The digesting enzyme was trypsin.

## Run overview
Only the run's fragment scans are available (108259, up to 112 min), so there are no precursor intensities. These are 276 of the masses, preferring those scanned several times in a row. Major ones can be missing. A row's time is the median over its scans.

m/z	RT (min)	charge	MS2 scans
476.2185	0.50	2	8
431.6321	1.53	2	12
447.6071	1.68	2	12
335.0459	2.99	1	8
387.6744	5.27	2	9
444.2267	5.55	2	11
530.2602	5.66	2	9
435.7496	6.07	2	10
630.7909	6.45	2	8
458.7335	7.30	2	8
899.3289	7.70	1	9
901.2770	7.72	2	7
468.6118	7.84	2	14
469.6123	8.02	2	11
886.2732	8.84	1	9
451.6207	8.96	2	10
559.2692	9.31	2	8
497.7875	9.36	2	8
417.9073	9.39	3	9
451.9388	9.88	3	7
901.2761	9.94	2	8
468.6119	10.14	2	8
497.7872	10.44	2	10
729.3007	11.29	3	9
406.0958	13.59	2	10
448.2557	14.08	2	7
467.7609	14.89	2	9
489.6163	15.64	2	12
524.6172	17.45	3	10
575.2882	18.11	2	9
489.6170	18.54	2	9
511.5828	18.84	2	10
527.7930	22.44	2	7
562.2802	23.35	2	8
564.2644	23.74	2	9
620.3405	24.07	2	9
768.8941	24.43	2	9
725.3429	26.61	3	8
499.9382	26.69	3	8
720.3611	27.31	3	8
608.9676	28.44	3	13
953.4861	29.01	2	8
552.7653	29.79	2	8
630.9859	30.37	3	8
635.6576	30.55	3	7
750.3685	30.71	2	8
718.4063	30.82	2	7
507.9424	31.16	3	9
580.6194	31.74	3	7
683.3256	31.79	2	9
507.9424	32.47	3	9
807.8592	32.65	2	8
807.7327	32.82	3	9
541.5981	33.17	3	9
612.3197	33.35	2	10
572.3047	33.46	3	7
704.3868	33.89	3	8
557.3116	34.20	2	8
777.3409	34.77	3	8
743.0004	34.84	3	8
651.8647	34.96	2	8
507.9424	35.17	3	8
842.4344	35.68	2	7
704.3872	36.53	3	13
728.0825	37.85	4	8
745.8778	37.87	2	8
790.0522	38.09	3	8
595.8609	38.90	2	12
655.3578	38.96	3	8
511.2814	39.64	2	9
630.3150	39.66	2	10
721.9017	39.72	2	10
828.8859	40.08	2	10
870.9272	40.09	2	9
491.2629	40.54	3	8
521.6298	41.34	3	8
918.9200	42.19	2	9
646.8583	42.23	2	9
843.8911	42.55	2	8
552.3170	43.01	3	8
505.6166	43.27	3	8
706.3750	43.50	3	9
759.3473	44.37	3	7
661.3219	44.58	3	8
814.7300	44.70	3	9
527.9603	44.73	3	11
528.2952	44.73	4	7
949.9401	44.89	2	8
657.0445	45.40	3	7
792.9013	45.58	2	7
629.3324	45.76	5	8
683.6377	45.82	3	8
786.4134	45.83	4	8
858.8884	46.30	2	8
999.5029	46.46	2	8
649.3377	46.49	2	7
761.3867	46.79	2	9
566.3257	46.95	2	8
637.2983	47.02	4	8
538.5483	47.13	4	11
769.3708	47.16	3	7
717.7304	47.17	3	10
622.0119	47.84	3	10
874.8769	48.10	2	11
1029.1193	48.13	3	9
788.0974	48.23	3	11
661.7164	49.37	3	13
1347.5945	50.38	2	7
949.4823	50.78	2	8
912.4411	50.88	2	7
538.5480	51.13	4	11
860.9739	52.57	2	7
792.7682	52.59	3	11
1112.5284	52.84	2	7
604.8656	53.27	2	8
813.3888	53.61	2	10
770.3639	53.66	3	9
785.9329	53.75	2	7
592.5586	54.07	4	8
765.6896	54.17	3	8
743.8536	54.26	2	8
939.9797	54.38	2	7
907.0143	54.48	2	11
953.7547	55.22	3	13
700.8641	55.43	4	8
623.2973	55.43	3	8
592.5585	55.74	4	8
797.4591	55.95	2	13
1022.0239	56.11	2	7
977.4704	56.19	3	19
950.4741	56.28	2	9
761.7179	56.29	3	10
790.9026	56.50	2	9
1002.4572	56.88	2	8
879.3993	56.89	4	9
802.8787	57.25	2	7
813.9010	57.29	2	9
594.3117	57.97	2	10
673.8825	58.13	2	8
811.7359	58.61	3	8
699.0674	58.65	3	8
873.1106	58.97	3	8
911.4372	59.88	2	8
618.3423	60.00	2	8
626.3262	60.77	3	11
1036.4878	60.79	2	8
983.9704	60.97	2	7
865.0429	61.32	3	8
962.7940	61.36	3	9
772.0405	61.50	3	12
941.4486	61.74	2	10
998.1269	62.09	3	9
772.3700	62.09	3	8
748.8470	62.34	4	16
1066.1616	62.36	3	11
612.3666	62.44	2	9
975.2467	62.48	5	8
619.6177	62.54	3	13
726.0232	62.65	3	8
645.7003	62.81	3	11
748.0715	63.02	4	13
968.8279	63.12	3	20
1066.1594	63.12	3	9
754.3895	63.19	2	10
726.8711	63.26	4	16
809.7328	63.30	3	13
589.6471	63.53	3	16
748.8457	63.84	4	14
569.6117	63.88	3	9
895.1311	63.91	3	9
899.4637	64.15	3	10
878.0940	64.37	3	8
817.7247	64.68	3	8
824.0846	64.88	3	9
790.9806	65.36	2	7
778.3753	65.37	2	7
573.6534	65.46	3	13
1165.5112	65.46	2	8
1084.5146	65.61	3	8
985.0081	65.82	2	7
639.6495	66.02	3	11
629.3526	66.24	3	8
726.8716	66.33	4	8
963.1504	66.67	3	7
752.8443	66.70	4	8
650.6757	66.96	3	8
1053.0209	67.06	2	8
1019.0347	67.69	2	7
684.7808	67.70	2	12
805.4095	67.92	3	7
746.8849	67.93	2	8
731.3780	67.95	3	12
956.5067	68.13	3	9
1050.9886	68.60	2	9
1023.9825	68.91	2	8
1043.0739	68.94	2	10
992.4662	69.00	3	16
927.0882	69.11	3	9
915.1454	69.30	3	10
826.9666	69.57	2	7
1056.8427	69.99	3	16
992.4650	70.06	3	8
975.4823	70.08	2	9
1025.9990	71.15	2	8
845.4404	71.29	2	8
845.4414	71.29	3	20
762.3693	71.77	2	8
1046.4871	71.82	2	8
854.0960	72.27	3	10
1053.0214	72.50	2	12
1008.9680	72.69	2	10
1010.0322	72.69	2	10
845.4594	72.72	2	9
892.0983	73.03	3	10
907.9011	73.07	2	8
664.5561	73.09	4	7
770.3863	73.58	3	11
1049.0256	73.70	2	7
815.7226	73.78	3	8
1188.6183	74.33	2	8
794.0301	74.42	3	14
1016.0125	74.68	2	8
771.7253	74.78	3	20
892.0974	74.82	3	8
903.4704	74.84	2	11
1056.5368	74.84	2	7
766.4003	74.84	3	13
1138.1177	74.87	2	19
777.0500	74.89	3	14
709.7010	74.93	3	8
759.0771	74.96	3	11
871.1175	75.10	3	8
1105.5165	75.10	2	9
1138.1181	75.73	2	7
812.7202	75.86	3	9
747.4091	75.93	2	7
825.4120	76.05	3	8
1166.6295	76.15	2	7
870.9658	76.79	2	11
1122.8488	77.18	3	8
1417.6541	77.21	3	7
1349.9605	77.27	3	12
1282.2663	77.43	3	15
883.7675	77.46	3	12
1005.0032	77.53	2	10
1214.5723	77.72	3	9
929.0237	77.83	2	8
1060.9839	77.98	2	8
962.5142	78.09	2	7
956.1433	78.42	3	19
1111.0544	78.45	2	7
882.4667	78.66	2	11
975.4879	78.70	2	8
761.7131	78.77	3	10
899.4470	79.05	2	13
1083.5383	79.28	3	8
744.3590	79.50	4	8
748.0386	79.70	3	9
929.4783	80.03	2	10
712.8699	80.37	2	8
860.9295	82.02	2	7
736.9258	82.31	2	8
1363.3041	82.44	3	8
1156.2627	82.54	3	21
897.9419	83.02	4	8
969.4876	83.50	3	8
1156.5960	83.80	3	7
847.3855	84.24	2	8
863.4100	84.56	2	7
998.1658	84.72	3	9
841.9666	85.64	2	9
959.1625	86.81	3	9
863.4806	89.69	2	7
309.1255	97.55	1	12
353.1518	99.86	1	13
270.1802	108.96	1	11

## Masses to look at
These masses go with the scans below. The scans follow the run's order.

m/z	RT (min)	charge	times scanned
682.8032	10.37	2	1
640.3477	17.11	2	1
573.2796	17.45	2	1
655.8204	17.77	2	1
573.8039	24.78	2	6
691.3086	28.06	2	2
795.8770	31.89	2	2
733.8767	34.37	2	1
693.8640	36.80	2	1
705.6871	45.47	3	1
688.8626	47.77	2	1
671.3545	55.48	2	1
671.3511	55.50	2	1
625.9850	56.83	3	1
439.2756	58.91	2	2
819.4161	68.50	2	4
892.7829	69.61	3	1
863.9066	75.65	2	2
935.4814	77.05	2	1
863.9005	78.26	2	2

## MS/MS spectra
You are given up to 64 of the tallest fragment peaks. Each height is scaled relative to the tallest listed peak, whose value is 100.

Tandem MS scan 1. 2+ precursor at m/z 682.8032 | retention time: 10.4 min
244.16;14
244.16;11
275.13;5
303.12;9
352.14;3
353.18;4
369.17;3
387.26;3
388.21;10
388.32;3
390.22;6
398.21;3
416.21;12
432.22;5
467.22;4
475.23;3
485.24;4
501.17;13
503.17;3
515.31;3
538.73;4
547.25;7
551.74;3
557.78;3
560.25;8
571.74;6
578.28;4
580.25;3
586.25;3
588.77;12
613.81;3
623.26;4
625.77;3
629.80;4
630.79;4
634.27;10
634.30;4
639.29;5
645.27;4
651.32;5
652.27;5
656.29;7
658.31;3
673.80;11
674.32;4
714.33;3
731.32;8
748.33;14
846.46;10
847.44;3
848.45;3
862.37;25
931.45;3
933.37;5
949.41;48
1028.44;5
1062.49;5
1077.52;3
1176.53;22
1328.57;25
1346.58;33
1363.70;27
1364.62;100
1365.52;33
Proposed sequence: STGGLSNNSN(+0.98)GMPK - almost certain
Ion assignments:
244.16: y2 +PK
432.22: y4 +GM
547.25: y5 +N(+0.98)
634.27: y6 +S
748.33: y7 +N
862.37: y8 +N
949.41: y9 +S
1062.49: y10 +L
560.25: y11++ +G
1176.53: y12 +G
588.77: y12++
639.29: y13++ +T
303.12: b4
416.21: b5 +L
933.37: b10
731.32: y7-NH3
551.74: y11-NH3++
580.25: y12-NH3++
630.79: y13-NH3++
485.24: b6-H2O
673.80: parent-H2O++

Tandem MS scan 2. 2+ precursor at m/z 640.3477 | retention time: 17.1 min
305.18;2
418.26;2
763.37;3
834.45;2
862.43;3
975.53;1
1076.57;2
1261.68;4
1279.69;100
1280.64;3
Proposed sequence: IRGSYEGVLTGK - highly likely
Ion assignments:
418.26: y4
763.37: b7
862.43: b8 +V
1076.57: b10 +LT
1279.69: parent

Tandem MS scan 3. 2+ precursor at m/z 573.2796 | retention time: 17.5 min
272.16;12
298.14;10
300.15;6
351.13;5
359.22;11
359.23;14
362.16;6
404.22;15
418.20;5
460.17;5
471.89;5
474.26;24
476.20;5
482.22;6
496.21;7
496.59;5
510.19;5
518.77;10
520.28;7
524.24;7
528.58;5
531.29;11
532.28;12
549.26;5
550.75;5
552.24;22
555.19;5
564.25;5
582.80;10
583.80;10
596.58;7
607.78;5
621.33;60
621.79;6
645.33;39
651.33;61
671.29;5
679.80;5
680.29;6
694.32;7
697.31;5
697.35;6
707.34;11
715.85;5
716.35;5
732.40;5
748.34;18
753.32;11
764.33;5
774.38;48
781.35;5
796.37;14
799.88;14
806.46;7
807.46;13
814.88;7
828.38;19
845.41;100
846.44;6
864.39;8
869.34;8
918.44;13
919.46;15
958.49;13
Proposed sequence: DAIAENLNER selected as M+1 - almost certain
Ion assignments:
418.20: y3 +NER
531.29: y4 +L
645.33: y5 +N
774.38: y6 +E
845.41: y7 +A
958.49: y8 +I
300.15: b3 +DAI
828.38: y7-NH3
482.22: b5-H2O
272.16: a3

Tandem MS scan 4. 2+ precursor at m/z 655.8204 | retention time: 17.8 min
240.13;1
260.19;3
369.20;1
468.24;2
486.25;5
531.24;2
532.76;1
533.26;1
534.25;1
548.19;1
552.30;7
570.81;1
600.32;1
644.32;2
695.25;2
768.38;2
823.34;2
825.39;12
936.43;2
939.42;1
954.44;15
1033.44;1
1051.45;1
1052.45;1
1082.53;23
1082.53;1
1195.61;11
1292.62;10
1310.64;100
Proposed sequence: DLKEGTDYEIK - almost certain
Ion assignments:
260.19: y2 +IK
552.30: y4 +YE
768.38: y6 +TD
825.39: y7 +G
954.44: y8 +E
1082.53: y9 +K
1195.61: y10 +L
486.25: b4
644.32: b6 +GT
1051.45: b9 +DYE
936.43: y8-H2O
532.76: y9-H2O++
533.26: y9-NH3++
468.24: b4-H2O
1033.44: b9-H2O
1310.64: parent
1052.45: b9 isotope

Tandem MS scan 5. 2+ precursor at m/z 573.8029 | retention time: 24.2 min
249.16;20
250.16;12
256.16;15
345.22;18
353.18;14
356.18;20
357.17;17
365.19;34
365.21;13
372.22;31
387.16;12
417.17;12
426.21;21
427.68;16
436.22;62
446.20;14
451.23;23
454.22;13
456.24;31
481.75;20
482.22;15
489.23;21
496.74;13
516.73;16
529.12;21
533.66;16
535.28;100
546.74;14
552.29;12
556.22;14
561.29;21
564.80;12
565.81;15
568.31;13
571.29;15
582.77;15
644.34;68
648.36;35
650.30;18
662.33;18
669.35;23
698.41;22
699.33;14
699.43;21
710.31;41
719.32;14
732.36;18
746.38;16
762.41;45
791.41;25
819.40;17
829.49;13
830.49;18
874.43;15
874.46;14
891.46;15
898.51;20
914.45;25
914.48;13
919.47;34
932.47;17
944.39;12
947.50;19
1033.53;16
Proposed sequence: LAAENLVAAM(+15.99)K - highly likely
Ion assignments:
365.19: y3 +AM(+15.99)K
436.22: y4 +A
762.41: y7 +NLV
891.46: y8 +E
481.75: y9++ +A
1033.53: y10 +A
372.22: y4-CH4SO
698.41: y7-CH4SO
874.43: y8-NH3
482.22: b5-NH3
564.80: parent-H2O++

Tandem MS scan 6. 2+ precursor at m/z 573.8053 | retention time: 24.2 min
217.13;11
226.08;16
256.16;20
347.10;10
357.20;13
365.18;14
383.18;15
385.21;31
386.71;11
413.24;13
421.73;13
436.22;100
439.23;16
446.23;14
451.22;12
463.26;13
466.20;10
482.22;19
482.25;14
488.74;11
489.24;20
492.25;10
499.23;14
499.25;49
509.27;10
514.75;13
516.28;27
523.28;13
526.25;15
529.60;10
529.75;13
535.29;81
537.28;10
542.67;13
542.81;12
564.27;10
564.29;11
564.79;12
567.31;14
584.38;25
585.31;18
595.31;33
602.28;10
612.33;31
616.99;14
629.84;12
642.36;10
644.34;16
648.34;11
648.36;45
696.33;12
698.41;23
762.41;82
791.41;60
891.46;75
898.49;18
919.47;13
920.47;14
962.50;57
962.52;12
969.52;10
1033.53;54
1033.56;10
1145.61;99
The same precursor as scan 5 and at about the same time. The peaks in common include scan 5's y3, y4, y7, y8 and y10.
Proposed sequence: LAAENLVAAM(+15.99)K - almost certain
Ion assignments:
365.18: y3 +AM(+15.99)K
436.22: y4 +A
535.29: y5 +V
648.36: y6 +L
762.41: y7 +N
891.46: y8 +E
446.23: y8++
962.50: y9 +A
1033.53: y10 +A
256.16: b3 +LAA
385.21: b4 +E
499.25: b5 +N
612.33: b6 +L
584.38: y6-CH4SO
898.49: y9-CH4SO
482.22: b5-NH3
595.31: b6-NH3

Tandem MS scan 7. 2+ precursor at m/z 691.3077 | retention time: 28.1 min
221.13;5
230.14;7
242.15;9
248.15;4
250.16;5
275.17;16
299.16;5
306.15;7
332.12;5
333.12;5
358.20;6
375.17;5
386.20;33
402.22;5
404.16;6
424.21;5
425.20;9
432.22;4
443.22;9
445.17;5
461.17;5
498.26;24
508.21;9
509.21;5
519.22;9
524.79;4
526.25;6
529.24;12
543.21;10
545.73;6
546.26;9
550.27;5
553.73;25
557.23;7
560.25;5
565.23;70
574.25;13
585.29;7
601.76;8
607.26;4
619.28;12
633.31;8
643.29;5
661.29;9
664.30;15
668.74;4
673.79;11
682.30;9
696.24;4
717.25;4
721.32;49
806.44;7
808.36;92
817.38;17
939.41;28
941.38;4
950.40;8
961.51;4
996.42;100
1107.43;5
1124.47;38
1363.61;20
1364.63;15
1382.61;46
Proposed sequence: SGLQGMSGVGSDMR - almost certain
Ion assignments:
306.15: y2 +MR
508.21: y4 +SD
565.23: y5 +G
664.30: y6 +V
721.32: y7 +G
808.36: y8 +S
939.41: y9 +M
996.42: y10 +G
1124.47: y11 +Q
619.28: y12++ +L
386.20: b4
443.22: b5 +G
574.25: b6 +M
661.29: b7 +S
817.38: b9 +GV
404.16: y3-NH3
1107.43: y11-NH3
553.73: y11-H2O++
557.23: b6-NH3
643.29: b7-H2O
230.14: a3
546.26: a6
682.30: parent-H2O++
242.15: internal LQ
333.12: internal GMSG
375.17: internal MSGV

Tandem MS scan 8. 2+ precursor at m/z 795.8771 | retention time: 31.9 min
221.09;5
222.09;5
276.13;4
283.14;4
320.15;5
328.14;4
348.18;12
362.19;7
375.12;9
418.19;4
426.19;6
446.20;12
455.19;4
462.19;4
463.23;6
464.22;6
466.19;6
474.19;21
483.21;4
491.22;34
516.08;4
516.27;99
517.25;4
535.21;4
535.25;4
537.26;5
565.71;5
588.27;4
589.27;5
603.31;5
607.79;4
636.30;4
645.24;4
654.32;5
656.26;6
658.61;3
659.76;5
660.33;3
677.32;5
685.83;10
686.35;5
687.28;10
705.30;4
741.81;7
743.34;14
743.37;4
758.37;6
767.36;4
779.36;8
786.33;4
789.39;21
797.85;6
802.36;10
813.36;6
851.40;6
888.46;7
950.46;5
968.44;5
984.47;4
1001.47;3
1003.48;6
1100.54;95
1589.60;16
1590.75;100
Proposed sequence: GYVGNPDVC(+57.02)IPANSK - almost certain
Ion assignments:
348.18: y3 +NSK
516.27: y5 +PA
789.39: y7 +C(+57.02)I
888.46: y8 +V
1003.48: y9 +D
1100.54: y10 +P
607.79: y11++ +N
636.30: y12++ +G
685.83: y13++ +V
767.36: y14++ +Y
221.09: b2 +GY
320.15: b3 +V
491.22: b5 +GN
588.27: b6 +P
802.36: b8 +DV
677.32: y13-NH3++
758.37: y14-H2O++
474.19: b5-NH3
463.23: a5

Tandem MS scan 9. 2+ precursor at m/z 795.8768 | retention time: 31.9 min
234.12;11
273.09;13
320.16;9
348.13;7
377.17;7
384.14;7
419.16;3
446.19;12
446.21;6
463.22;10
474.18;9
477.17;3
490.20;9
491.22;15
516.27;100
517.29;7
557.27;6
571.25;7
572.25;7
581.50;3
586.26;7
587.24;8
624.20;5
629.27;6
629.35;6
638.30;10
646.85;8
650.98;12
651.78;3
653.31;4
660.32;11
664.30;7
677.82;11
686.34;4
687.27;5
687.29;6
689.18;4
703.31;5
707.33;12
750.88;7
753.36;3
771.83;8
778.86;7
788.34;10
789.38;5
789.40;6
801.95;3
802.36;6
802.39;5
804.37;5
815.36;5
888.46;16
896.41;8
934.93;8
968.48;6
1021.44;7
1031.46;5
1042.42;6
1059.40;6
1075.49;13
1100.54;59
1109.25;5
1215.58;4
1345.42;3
The same precursor as scan 8 and at about the same time. Recurring here: scan 8's b3, b5, b8, y5, y7, y8 and y10.
Proposed sequence: GYVGNPDVC(+57.02)IPANSK - highly likely
Ion assignments:
516.27: y5
629.35: y6 +I
789.40: y7 +C(+57.02)
888.46: y8 +V
1100.54: y10 +PD
320.16: b3 +GYV
491.22: b5 +GN
703.31: b7 +PD
802.36: b8 +V
1075.49: b10 +C(+57.02)I
571.25: b6-NH3

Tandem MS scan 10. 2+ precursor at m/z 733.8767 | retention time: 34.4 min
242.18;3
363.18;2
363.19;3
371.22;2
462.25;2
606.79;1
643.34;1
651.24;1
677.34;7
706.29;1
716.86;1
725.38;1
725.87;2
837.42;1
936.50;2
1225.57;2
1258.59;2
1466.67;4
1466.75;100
Proposed sequence: IKEC(+57.02)VDFIVSEK - almost certain
Ion assignments:
363.18: y3 +SEK
462.25: y4 +V
837.42: y7 +DFI
936.50: y8 +V
1225.57: y10 +EC(+57.02)
677.34: y11++ +K
242.18: b2 +IK
371.22: b3 +E
725.38: parent-NH3++
1466.75: parent

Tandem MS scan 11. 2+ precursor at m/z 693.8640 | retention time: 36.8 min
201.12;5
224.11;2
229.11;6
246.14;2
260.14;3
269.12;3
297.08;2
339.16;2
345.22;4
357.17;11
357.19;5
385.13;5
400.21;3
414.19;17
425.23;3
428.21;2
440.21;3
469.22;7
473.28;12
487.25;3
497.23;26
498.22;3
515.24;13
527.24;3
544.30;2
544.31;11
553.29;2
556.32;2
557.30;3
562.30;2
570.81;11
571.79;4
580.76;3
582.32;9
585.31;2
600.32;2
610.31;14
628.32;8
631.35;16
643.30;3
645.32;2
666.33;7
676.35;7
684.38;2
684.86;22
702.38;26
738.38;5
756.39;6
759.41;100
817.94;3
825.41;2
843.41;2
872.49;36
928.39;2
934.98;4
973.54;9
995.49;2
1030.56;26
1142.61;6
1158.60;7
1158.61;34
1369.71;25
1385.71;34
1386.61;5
Proposed sequence: DIQGTIGASAQIGR - almost certain
Ion assignments:
345.22: y3 +IGR
473.28: y4 +Q
544.31: y5 +A
631.35: y6 +S
702.38: y7 +A
759.41: y8 +G
872.49: y9 +I
973.54: y10 +T
1030.56: y11 +G
1158.61: y12 +Q
229.11: b2 +DI
357.17: b3 +Q
414.19: b4 +G
515.24: b5 +T
628.32: b6 +I
756.39: b8 +GA
843.41: b9 +S
684.38: y7-H2O
570.81: y12-H2O++
339.16: b3-H2O
497.23: b5-H2O
498.22: b5-NH3
610.31: b6-H2O
738.38: b8-H2O
825.41: b9-H2O
201.12: a2
487.25: a5
684.86: parent-H2O++
400.21: internal IQGT

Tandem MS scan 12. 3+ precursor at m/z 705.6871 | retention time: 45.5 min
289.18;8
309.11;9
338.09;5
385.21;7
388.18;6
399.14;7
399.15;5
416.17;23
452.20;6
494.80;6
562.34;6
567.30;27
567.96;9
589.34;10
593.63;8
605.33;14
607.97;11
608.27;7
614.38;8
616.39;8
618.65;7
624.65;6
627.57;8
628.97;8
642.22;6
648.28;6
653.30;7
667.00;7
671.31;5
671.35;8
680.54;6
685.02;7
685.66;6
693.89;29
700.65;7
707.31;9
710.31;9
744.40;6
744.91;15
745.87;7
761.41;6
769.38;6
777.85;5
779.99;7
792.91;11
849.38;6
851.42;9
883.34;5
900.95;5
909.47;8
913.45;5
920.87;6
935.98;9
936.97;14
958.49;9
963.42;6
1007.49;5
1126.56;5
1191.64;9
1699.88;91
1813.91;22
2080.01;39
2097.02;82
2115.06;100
Proposed sequence: AETNPDTPVSDVQFPLKEK - about even
Ion assignments:
614.38: y5
494.80: y8++ +VQF
693.89: y12++
744.40: y13++ +T
1699.88: y15 +PD
1813.91: y16 +N
416.17: b4
792.91: y14-H2O++
399.15: b4-NH3
388.18: a4
2115.06: parent

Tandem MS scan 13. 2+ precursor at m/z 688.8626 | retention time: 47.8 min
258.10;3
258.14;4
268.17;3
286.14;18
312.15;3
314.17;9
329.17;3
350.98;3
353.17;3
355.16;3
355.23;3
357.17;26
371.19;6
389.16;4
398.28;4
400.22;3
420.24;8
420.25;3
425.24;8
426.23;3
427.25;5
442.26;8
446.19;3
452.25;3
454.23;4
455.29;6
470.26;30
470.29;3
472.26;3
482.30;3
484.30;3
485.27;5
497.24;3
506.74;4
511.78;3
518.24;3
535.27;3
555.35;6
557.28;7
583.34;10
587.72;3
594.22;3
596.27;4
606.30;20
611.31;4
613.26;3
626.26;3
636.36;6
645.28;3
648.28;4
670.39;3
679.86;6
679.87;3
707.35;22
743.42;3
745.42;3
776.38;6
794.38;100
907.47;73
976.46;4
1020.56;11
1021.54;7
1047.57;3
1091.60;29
Proposed sequence: GVEALISTADSSVK - almost certain
Ion assignments:
420.25: y4
535.27: y5 +D
606.30: y6 +A
707.35: y7 +T
794.38: y8 +S
907.47: y9 +I
454.23: y9++
1020.56: y10 +L
1091.60: y11 +A
286.14: b3 +GVE
357.17: b4 +A
470.26: b5 +L
583.34: b6 +I
670.39: b7 +S
518.24: y5-NH3
776.38: y8-H2O
452.25: b5-H2O
442.26: a5
555.35: a6
679.86: parent-H2O++
314.17: internal EAL
427.25: internal EALI

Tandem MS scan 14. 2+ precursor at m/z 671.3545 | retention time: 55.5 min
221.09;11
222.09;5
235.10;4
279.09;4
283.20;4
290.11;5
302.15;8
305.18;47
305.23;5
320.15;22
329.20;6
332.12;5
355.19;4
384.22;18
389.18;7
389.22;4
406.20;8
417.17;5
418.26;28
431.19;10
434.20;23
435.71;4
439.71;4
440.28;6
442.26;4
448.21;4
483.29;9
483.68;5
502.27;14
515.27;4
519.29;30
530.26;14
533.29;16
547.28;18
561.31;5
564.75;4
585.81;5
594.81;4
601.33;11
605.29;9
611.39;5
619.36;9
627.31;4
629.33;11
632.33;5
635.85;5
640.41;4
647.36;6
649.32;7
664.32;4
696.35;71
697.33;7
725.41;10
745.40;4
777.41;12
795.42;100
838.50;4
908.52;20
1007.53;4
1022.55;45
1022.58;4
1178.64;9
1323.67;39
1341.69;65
Proposed sequence: YGVNLVYDLGTK - almost certain
Ion assignments:
305.18: y3 +GTK
418.26: y4 +L
533.29: y5 +D
696.35: y6 +Y
795.42: y7 +V
908.52: y8 +L
1022.55: y9 +N
561.31: y10++ +V
1178.64: y11 +G
221.09: b2 +YG
434.20: b4 +VN
547.28: b5 +L
515.27: y5-H2O
777.41: y7-H2O
302.15: b3-H2O
417.17: b4-NH3
530.26: b5-NH3
629.33: b6-NH3
519.29: a5
1341.69: parent
384.22: internal GVNL

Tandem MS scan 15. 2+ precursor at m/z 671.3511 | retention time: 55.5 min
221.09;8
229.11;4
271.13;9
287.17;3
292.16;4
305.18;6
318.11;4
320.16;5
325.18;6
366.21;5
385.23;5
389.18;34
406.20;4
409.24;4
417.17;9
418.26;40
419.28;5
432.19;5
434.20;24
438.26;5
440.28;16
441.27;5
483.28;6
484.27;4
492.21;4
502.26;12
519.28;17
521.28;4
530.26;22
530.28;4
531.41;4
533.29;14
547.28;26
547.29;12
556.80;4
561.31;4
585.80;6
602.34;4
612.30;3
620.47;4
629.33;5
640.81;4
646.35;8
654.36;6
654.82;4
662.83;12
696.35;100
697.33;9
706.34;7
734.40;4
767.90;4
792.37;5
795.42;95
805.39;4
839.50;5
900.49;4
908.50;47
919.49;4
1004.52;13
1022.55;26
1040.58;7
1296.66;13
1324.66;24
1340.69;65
The same precursor as scan 14 and at about the same time. The peaks in common include scan 14's y3, y4, y5, y6, y7, y8, y9 and y10++.
Proposed sequence: YGVNLVYDLGTK - almost certain
Ion assignments:
305.18: y3 +GTK
418.26: y4 +L
533.29: y5 +D
696.35: y6 +Y
795.42: y7 +V
908.50: y8 +L
1022.55: y9 +N
561.31: y10++ +V
320.16: b3 +YGV
434.20: b4 +N
547.29: b5 +L
646.35: b6 +V
287.17: y3-H2O
1004.52: y9-H2O
417.17: b4-NH3
530.26: b5-NH3
629.33: b6-NH3
792.37: b7-NH3
292.16: a3
406.20: a4
662.83: parent-NH3++

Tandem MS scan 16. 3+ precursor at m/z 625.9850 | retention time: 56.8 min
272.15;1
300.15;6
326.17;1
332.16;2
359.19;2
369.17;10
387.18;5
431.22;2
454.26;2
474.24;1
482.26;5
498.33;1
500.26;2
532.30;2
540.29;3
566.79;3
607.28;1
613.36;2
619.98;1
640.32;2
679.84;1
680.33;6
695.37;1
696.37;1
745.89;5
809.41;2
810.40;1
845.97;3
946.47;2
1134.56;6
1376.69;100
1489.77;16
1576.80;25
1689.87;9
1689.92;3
Proposed sequence: GEISIPFSVHNYASNLK - almost certain
Ion assignments:
532.30: y5
695.37: y6 +Y
809.41: y7 +N
946.47: y8 +H
566.79: y10++ +SV
640.32: y11++ +F
1376.69: y12 +P
1489.77: y13 +I
1576.80: y14 +S
1689.92: y15 +I
300.15: b3 +GEI
387.18: b4 +S
500.26: b5 +I
679.84: y12-H2O++
680.33: y12-NH3++
369.17: b4-H2O
482.26: b5-H2O
272.15: a3
619.98: parent-H2O+++
332.16: internal PFS

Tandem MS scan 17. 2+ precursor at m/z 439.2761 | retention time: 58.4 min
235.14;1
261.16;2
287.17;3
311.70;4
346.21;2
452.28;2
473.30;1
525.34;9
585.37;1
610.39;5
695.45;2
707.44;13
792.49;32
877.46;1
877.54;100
Proposed sequence: not identified

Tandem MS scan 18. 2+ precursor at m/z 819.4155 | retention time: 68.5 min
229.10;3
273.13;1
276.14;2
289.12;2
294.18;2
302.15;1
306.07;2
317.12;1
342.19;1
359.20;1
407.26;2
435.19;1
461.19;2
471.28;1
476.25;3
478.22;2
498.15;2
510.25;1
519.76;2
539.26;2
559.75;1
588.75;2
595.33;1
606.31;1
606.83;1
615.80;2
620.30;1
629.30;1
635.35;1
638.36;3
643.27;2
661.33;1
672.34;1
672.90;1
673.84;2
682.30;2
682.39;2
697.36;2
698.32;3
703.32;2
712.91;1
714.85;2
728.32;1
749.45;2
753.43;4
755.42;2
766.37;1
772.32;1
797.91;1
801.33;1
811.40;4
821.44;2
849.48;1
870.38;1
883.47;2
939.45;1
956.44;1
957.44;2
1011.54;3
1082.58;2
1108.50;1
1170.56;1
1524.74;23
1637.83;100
Proposed sequence: IPMSQAQEAFQLFK - highly likely
Ion assignments:
294.18: y2 +FK
407.26: y3 +L
682.39: y5 +FQ
753.43: y6 +A
1524.74: y13
342.19: b3 +IPM
956.44: b9
539.26: b5-H2O
1637.83: parent

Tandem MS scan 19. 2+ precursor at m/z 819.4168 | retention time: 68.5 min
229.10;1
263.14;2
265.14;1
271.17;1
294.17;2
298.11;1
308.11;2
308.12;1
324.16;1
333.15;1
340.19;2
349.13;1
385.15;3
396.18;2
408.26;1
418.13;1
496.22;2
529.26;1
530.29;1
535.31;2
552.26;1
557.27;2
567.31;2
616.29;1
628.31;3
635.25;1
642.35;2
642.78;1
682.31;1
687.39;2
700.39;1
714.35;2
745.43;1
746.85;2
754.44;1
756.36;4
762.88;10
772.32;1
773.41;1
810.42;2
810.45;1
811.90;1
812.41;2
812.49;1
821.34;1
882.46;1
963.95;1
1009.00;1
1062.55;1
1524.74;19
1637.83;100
Proposed sequence: IPMSQAQEAFQLFK - highly likely
Ion assignments:
535.31: y4
882.46: y7 +EAF
714.35: y12++
1524.74: y13 +P
762.88: y13++
557.27: b5
628.31: b6 +A
756.36: b7 +Q
810.42: parent-H2O++
1637.83: parent

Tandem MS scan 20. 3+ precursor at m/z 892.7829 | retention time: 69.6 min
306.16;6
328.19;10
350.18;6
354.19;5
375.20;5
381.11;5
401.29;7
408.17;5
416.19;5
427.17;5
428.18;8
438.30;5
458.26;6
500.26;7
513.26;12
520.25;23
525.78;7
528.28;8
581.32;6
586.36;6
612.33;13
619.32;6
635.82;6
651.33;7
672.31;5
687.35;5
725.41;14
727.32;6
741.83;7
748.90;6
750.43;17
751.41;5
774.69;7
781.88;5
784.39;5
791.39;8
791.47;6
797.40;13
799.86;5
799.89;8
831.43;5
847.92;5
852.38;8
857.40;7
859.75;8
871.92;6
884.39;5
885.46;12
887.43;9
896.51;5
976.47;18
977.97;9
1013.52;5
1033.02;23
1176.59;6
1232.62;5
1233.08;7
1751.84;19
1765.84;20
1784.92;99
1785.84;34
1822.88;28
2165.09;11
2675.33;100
Proposed sequence: VLDGQVLEAGDELTEGSVNPHDILR - highly likely
Ion assignments:
401.29: y3 +ILR
750.43: y6 +PHD
525.78: y9++ +SVN
847.92: y15++
1751.84: y16 +G
1822.88: y17 +A
976.47: y18++ +E
1033.02: y19++ +L
1232.62: y23++
859.75: y24+++ +L
328.19: b3 +VLD
513.26: b5 +GQ
612.33: b6 +V
725.41: b7 +L
781.88: y14-NH3++

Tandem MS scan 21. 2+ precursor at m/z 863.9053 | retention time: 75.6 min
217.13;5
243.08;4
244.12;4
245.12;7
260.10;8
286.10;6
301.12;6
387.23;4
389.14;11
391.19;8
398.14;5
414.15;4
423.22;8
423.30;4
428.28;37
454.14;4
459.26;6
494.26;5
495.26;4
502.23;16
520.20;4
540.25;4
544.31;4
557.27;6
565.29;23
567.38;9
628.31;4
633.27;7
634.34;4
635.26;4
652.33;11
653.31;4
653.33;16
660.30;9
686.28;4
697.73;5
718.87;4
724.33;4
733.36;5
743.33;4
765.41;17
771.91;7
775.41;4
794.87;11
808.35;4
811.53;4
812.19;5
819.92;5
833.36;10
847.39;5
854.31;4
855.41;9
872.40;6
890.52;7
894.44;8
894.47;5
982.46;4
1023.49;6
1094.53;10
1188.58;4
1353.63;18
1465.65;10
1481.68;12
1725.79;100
Proposed sequence: IMEQMAEELSAAFEK - more likely than not; LMEQMAEELSAAFEK - less likely
I/L variants: identical fragment masses.
Ion assignments (first sequence):
423.22: y3 +FEK
494.26: y4 +A
565.29: y5 +A
652.33: y6 +S
765.41: y7 +L
894.44: y8 +E
1023.49: y9 +E
1094.53: y10 +A
1353.63: y12 +QM
502.23: b4
633.27: b5 +M
833.36: b7 +AE
1465.65: y13-NH3
217.13: a2
389.14: internal MEQ

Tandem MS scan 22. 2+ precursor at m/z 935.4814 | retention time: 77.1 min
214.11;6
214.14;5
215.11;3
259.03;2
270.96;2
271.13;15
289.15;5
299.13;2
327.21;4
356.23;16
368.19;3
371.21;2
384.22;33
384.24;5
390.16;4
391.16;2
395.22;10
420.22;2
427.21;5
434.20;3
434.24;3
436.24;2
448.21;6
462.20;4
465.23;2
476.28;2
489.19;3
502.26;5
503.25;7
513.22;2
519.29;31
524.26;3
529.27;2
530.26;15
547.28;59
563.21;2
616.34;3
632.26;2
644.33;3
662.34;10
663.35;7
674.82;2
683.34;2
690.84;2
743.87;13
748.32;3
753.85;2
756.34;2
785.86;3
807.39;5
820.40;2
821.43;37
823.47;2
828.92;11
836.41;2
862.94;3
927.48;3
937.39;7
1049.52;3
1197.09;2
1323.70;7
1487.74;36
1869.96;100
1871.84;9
Proposed sequence: NVGIYPYEIPSIEFTK - highly likely
Ion assignments:
395.22: y3 +FTK
524.26: y4 +E
821.43: y7 +PSI
662.34: y11++
743.87: y12++ +Y
828.92: y14++ +GI
214.11: b2 +NV
271.13: b3 +G
384.22: b4 +I
547.28: b5 +Y
644.33: b6 +P
807.39: b7 +Y
1049.52: b9 +EI
820.40: y14-NH3++
529.27: b5-H2O
530.26: b5-NH3
356.23: a4
519.29: a5
616.34: a6
390.16: internal PYE

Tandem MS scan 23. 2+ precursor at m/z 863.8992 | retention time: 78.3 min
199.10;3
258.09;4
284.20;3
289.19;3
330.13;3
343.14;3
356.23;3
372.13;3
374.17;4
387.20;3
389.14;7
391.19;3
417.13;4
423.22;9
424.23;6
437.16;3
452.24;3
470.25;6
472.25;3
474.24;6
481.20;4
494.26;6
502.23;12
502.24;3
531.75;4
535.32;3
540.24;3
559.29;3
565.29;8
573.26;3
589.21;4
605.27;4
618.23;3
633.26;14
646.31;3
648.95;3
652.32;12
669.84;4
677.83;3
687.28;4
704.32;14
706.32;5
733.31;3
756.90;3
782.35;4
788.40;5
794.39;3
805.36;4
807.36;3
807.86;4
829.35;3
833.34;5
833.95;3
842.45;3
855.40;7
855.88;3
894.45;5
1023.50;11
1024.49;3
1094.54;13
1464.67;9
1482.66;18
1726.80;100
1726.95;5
Proposed sequence: IMEQMAEELSAAFEK - more likely than not; LMEQMAEELSAAFEK - less likely
I/L variants: identical fragment masses.
Ion assignments (first sequence):
423.22: y3 +FEK
494.26: y4 +A
565.29: y5 +A
652.32: y6 +S
894.45: y8 +EL
1023.50: y9 +E
1094.54: y10 +A
1482.66: y13 +EQM
807.36: y14++ +M
374.17: b3 +IME
502.23: b4 +Q
633.26: b5 +M
704.32: b6 +A
833.34: b7 +E
1464.67: y13-H2O
733.31: y13-NH3++
687.28: b6-NH3
605.27: a5
855.40: parent-NH3++
1726.80: parent
330.13: internal AEE
807.86: y14++ isotope

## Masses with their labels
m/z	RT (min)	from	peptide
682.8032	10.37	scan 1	STGGLSNNSN(+0.98)GMPK
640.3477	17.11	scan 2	IRGSYEGVLTGK
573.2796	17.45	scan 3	DAIAENLNER selected as M+1
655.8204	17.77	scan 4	DLKEGTDYEIK
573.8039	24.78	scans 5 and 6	LAAENLVAAM(+15.99)K
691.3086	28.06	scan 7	SGLQGMSGVGSDMR
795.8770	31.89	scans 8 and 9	GYVGNPDVC(+57.02)IPANSK
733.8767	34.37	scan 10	IKEC(+57.02)VDFIVSEK
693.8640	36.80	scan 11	DIQGTIGASAQIGR
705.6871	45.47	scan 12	AETNPDTPVSDVQFPLKEK (uncertain)
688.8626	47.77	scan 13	GVEALISTADSSVK
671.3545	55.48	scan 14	YGVNLVYDLGTK
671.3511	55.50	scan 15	YGVNLVYDLGTK
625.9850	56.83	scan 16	GEISIPFSVHNYASNLK
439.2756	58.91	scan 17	unknown
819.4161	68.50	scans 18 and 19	IPMSQAQEAFQLFK
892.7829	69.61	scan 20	VLDGQVLEAGDELTEGSVNPHDILR
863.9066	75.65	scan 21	IMEQMAEELSAAFEK (I or L uncertain)
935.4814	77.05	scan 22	NVGIYPYEIPSIEFTK
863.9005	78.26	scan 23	IMEQMAEELSAAFEK (I or L uncertain)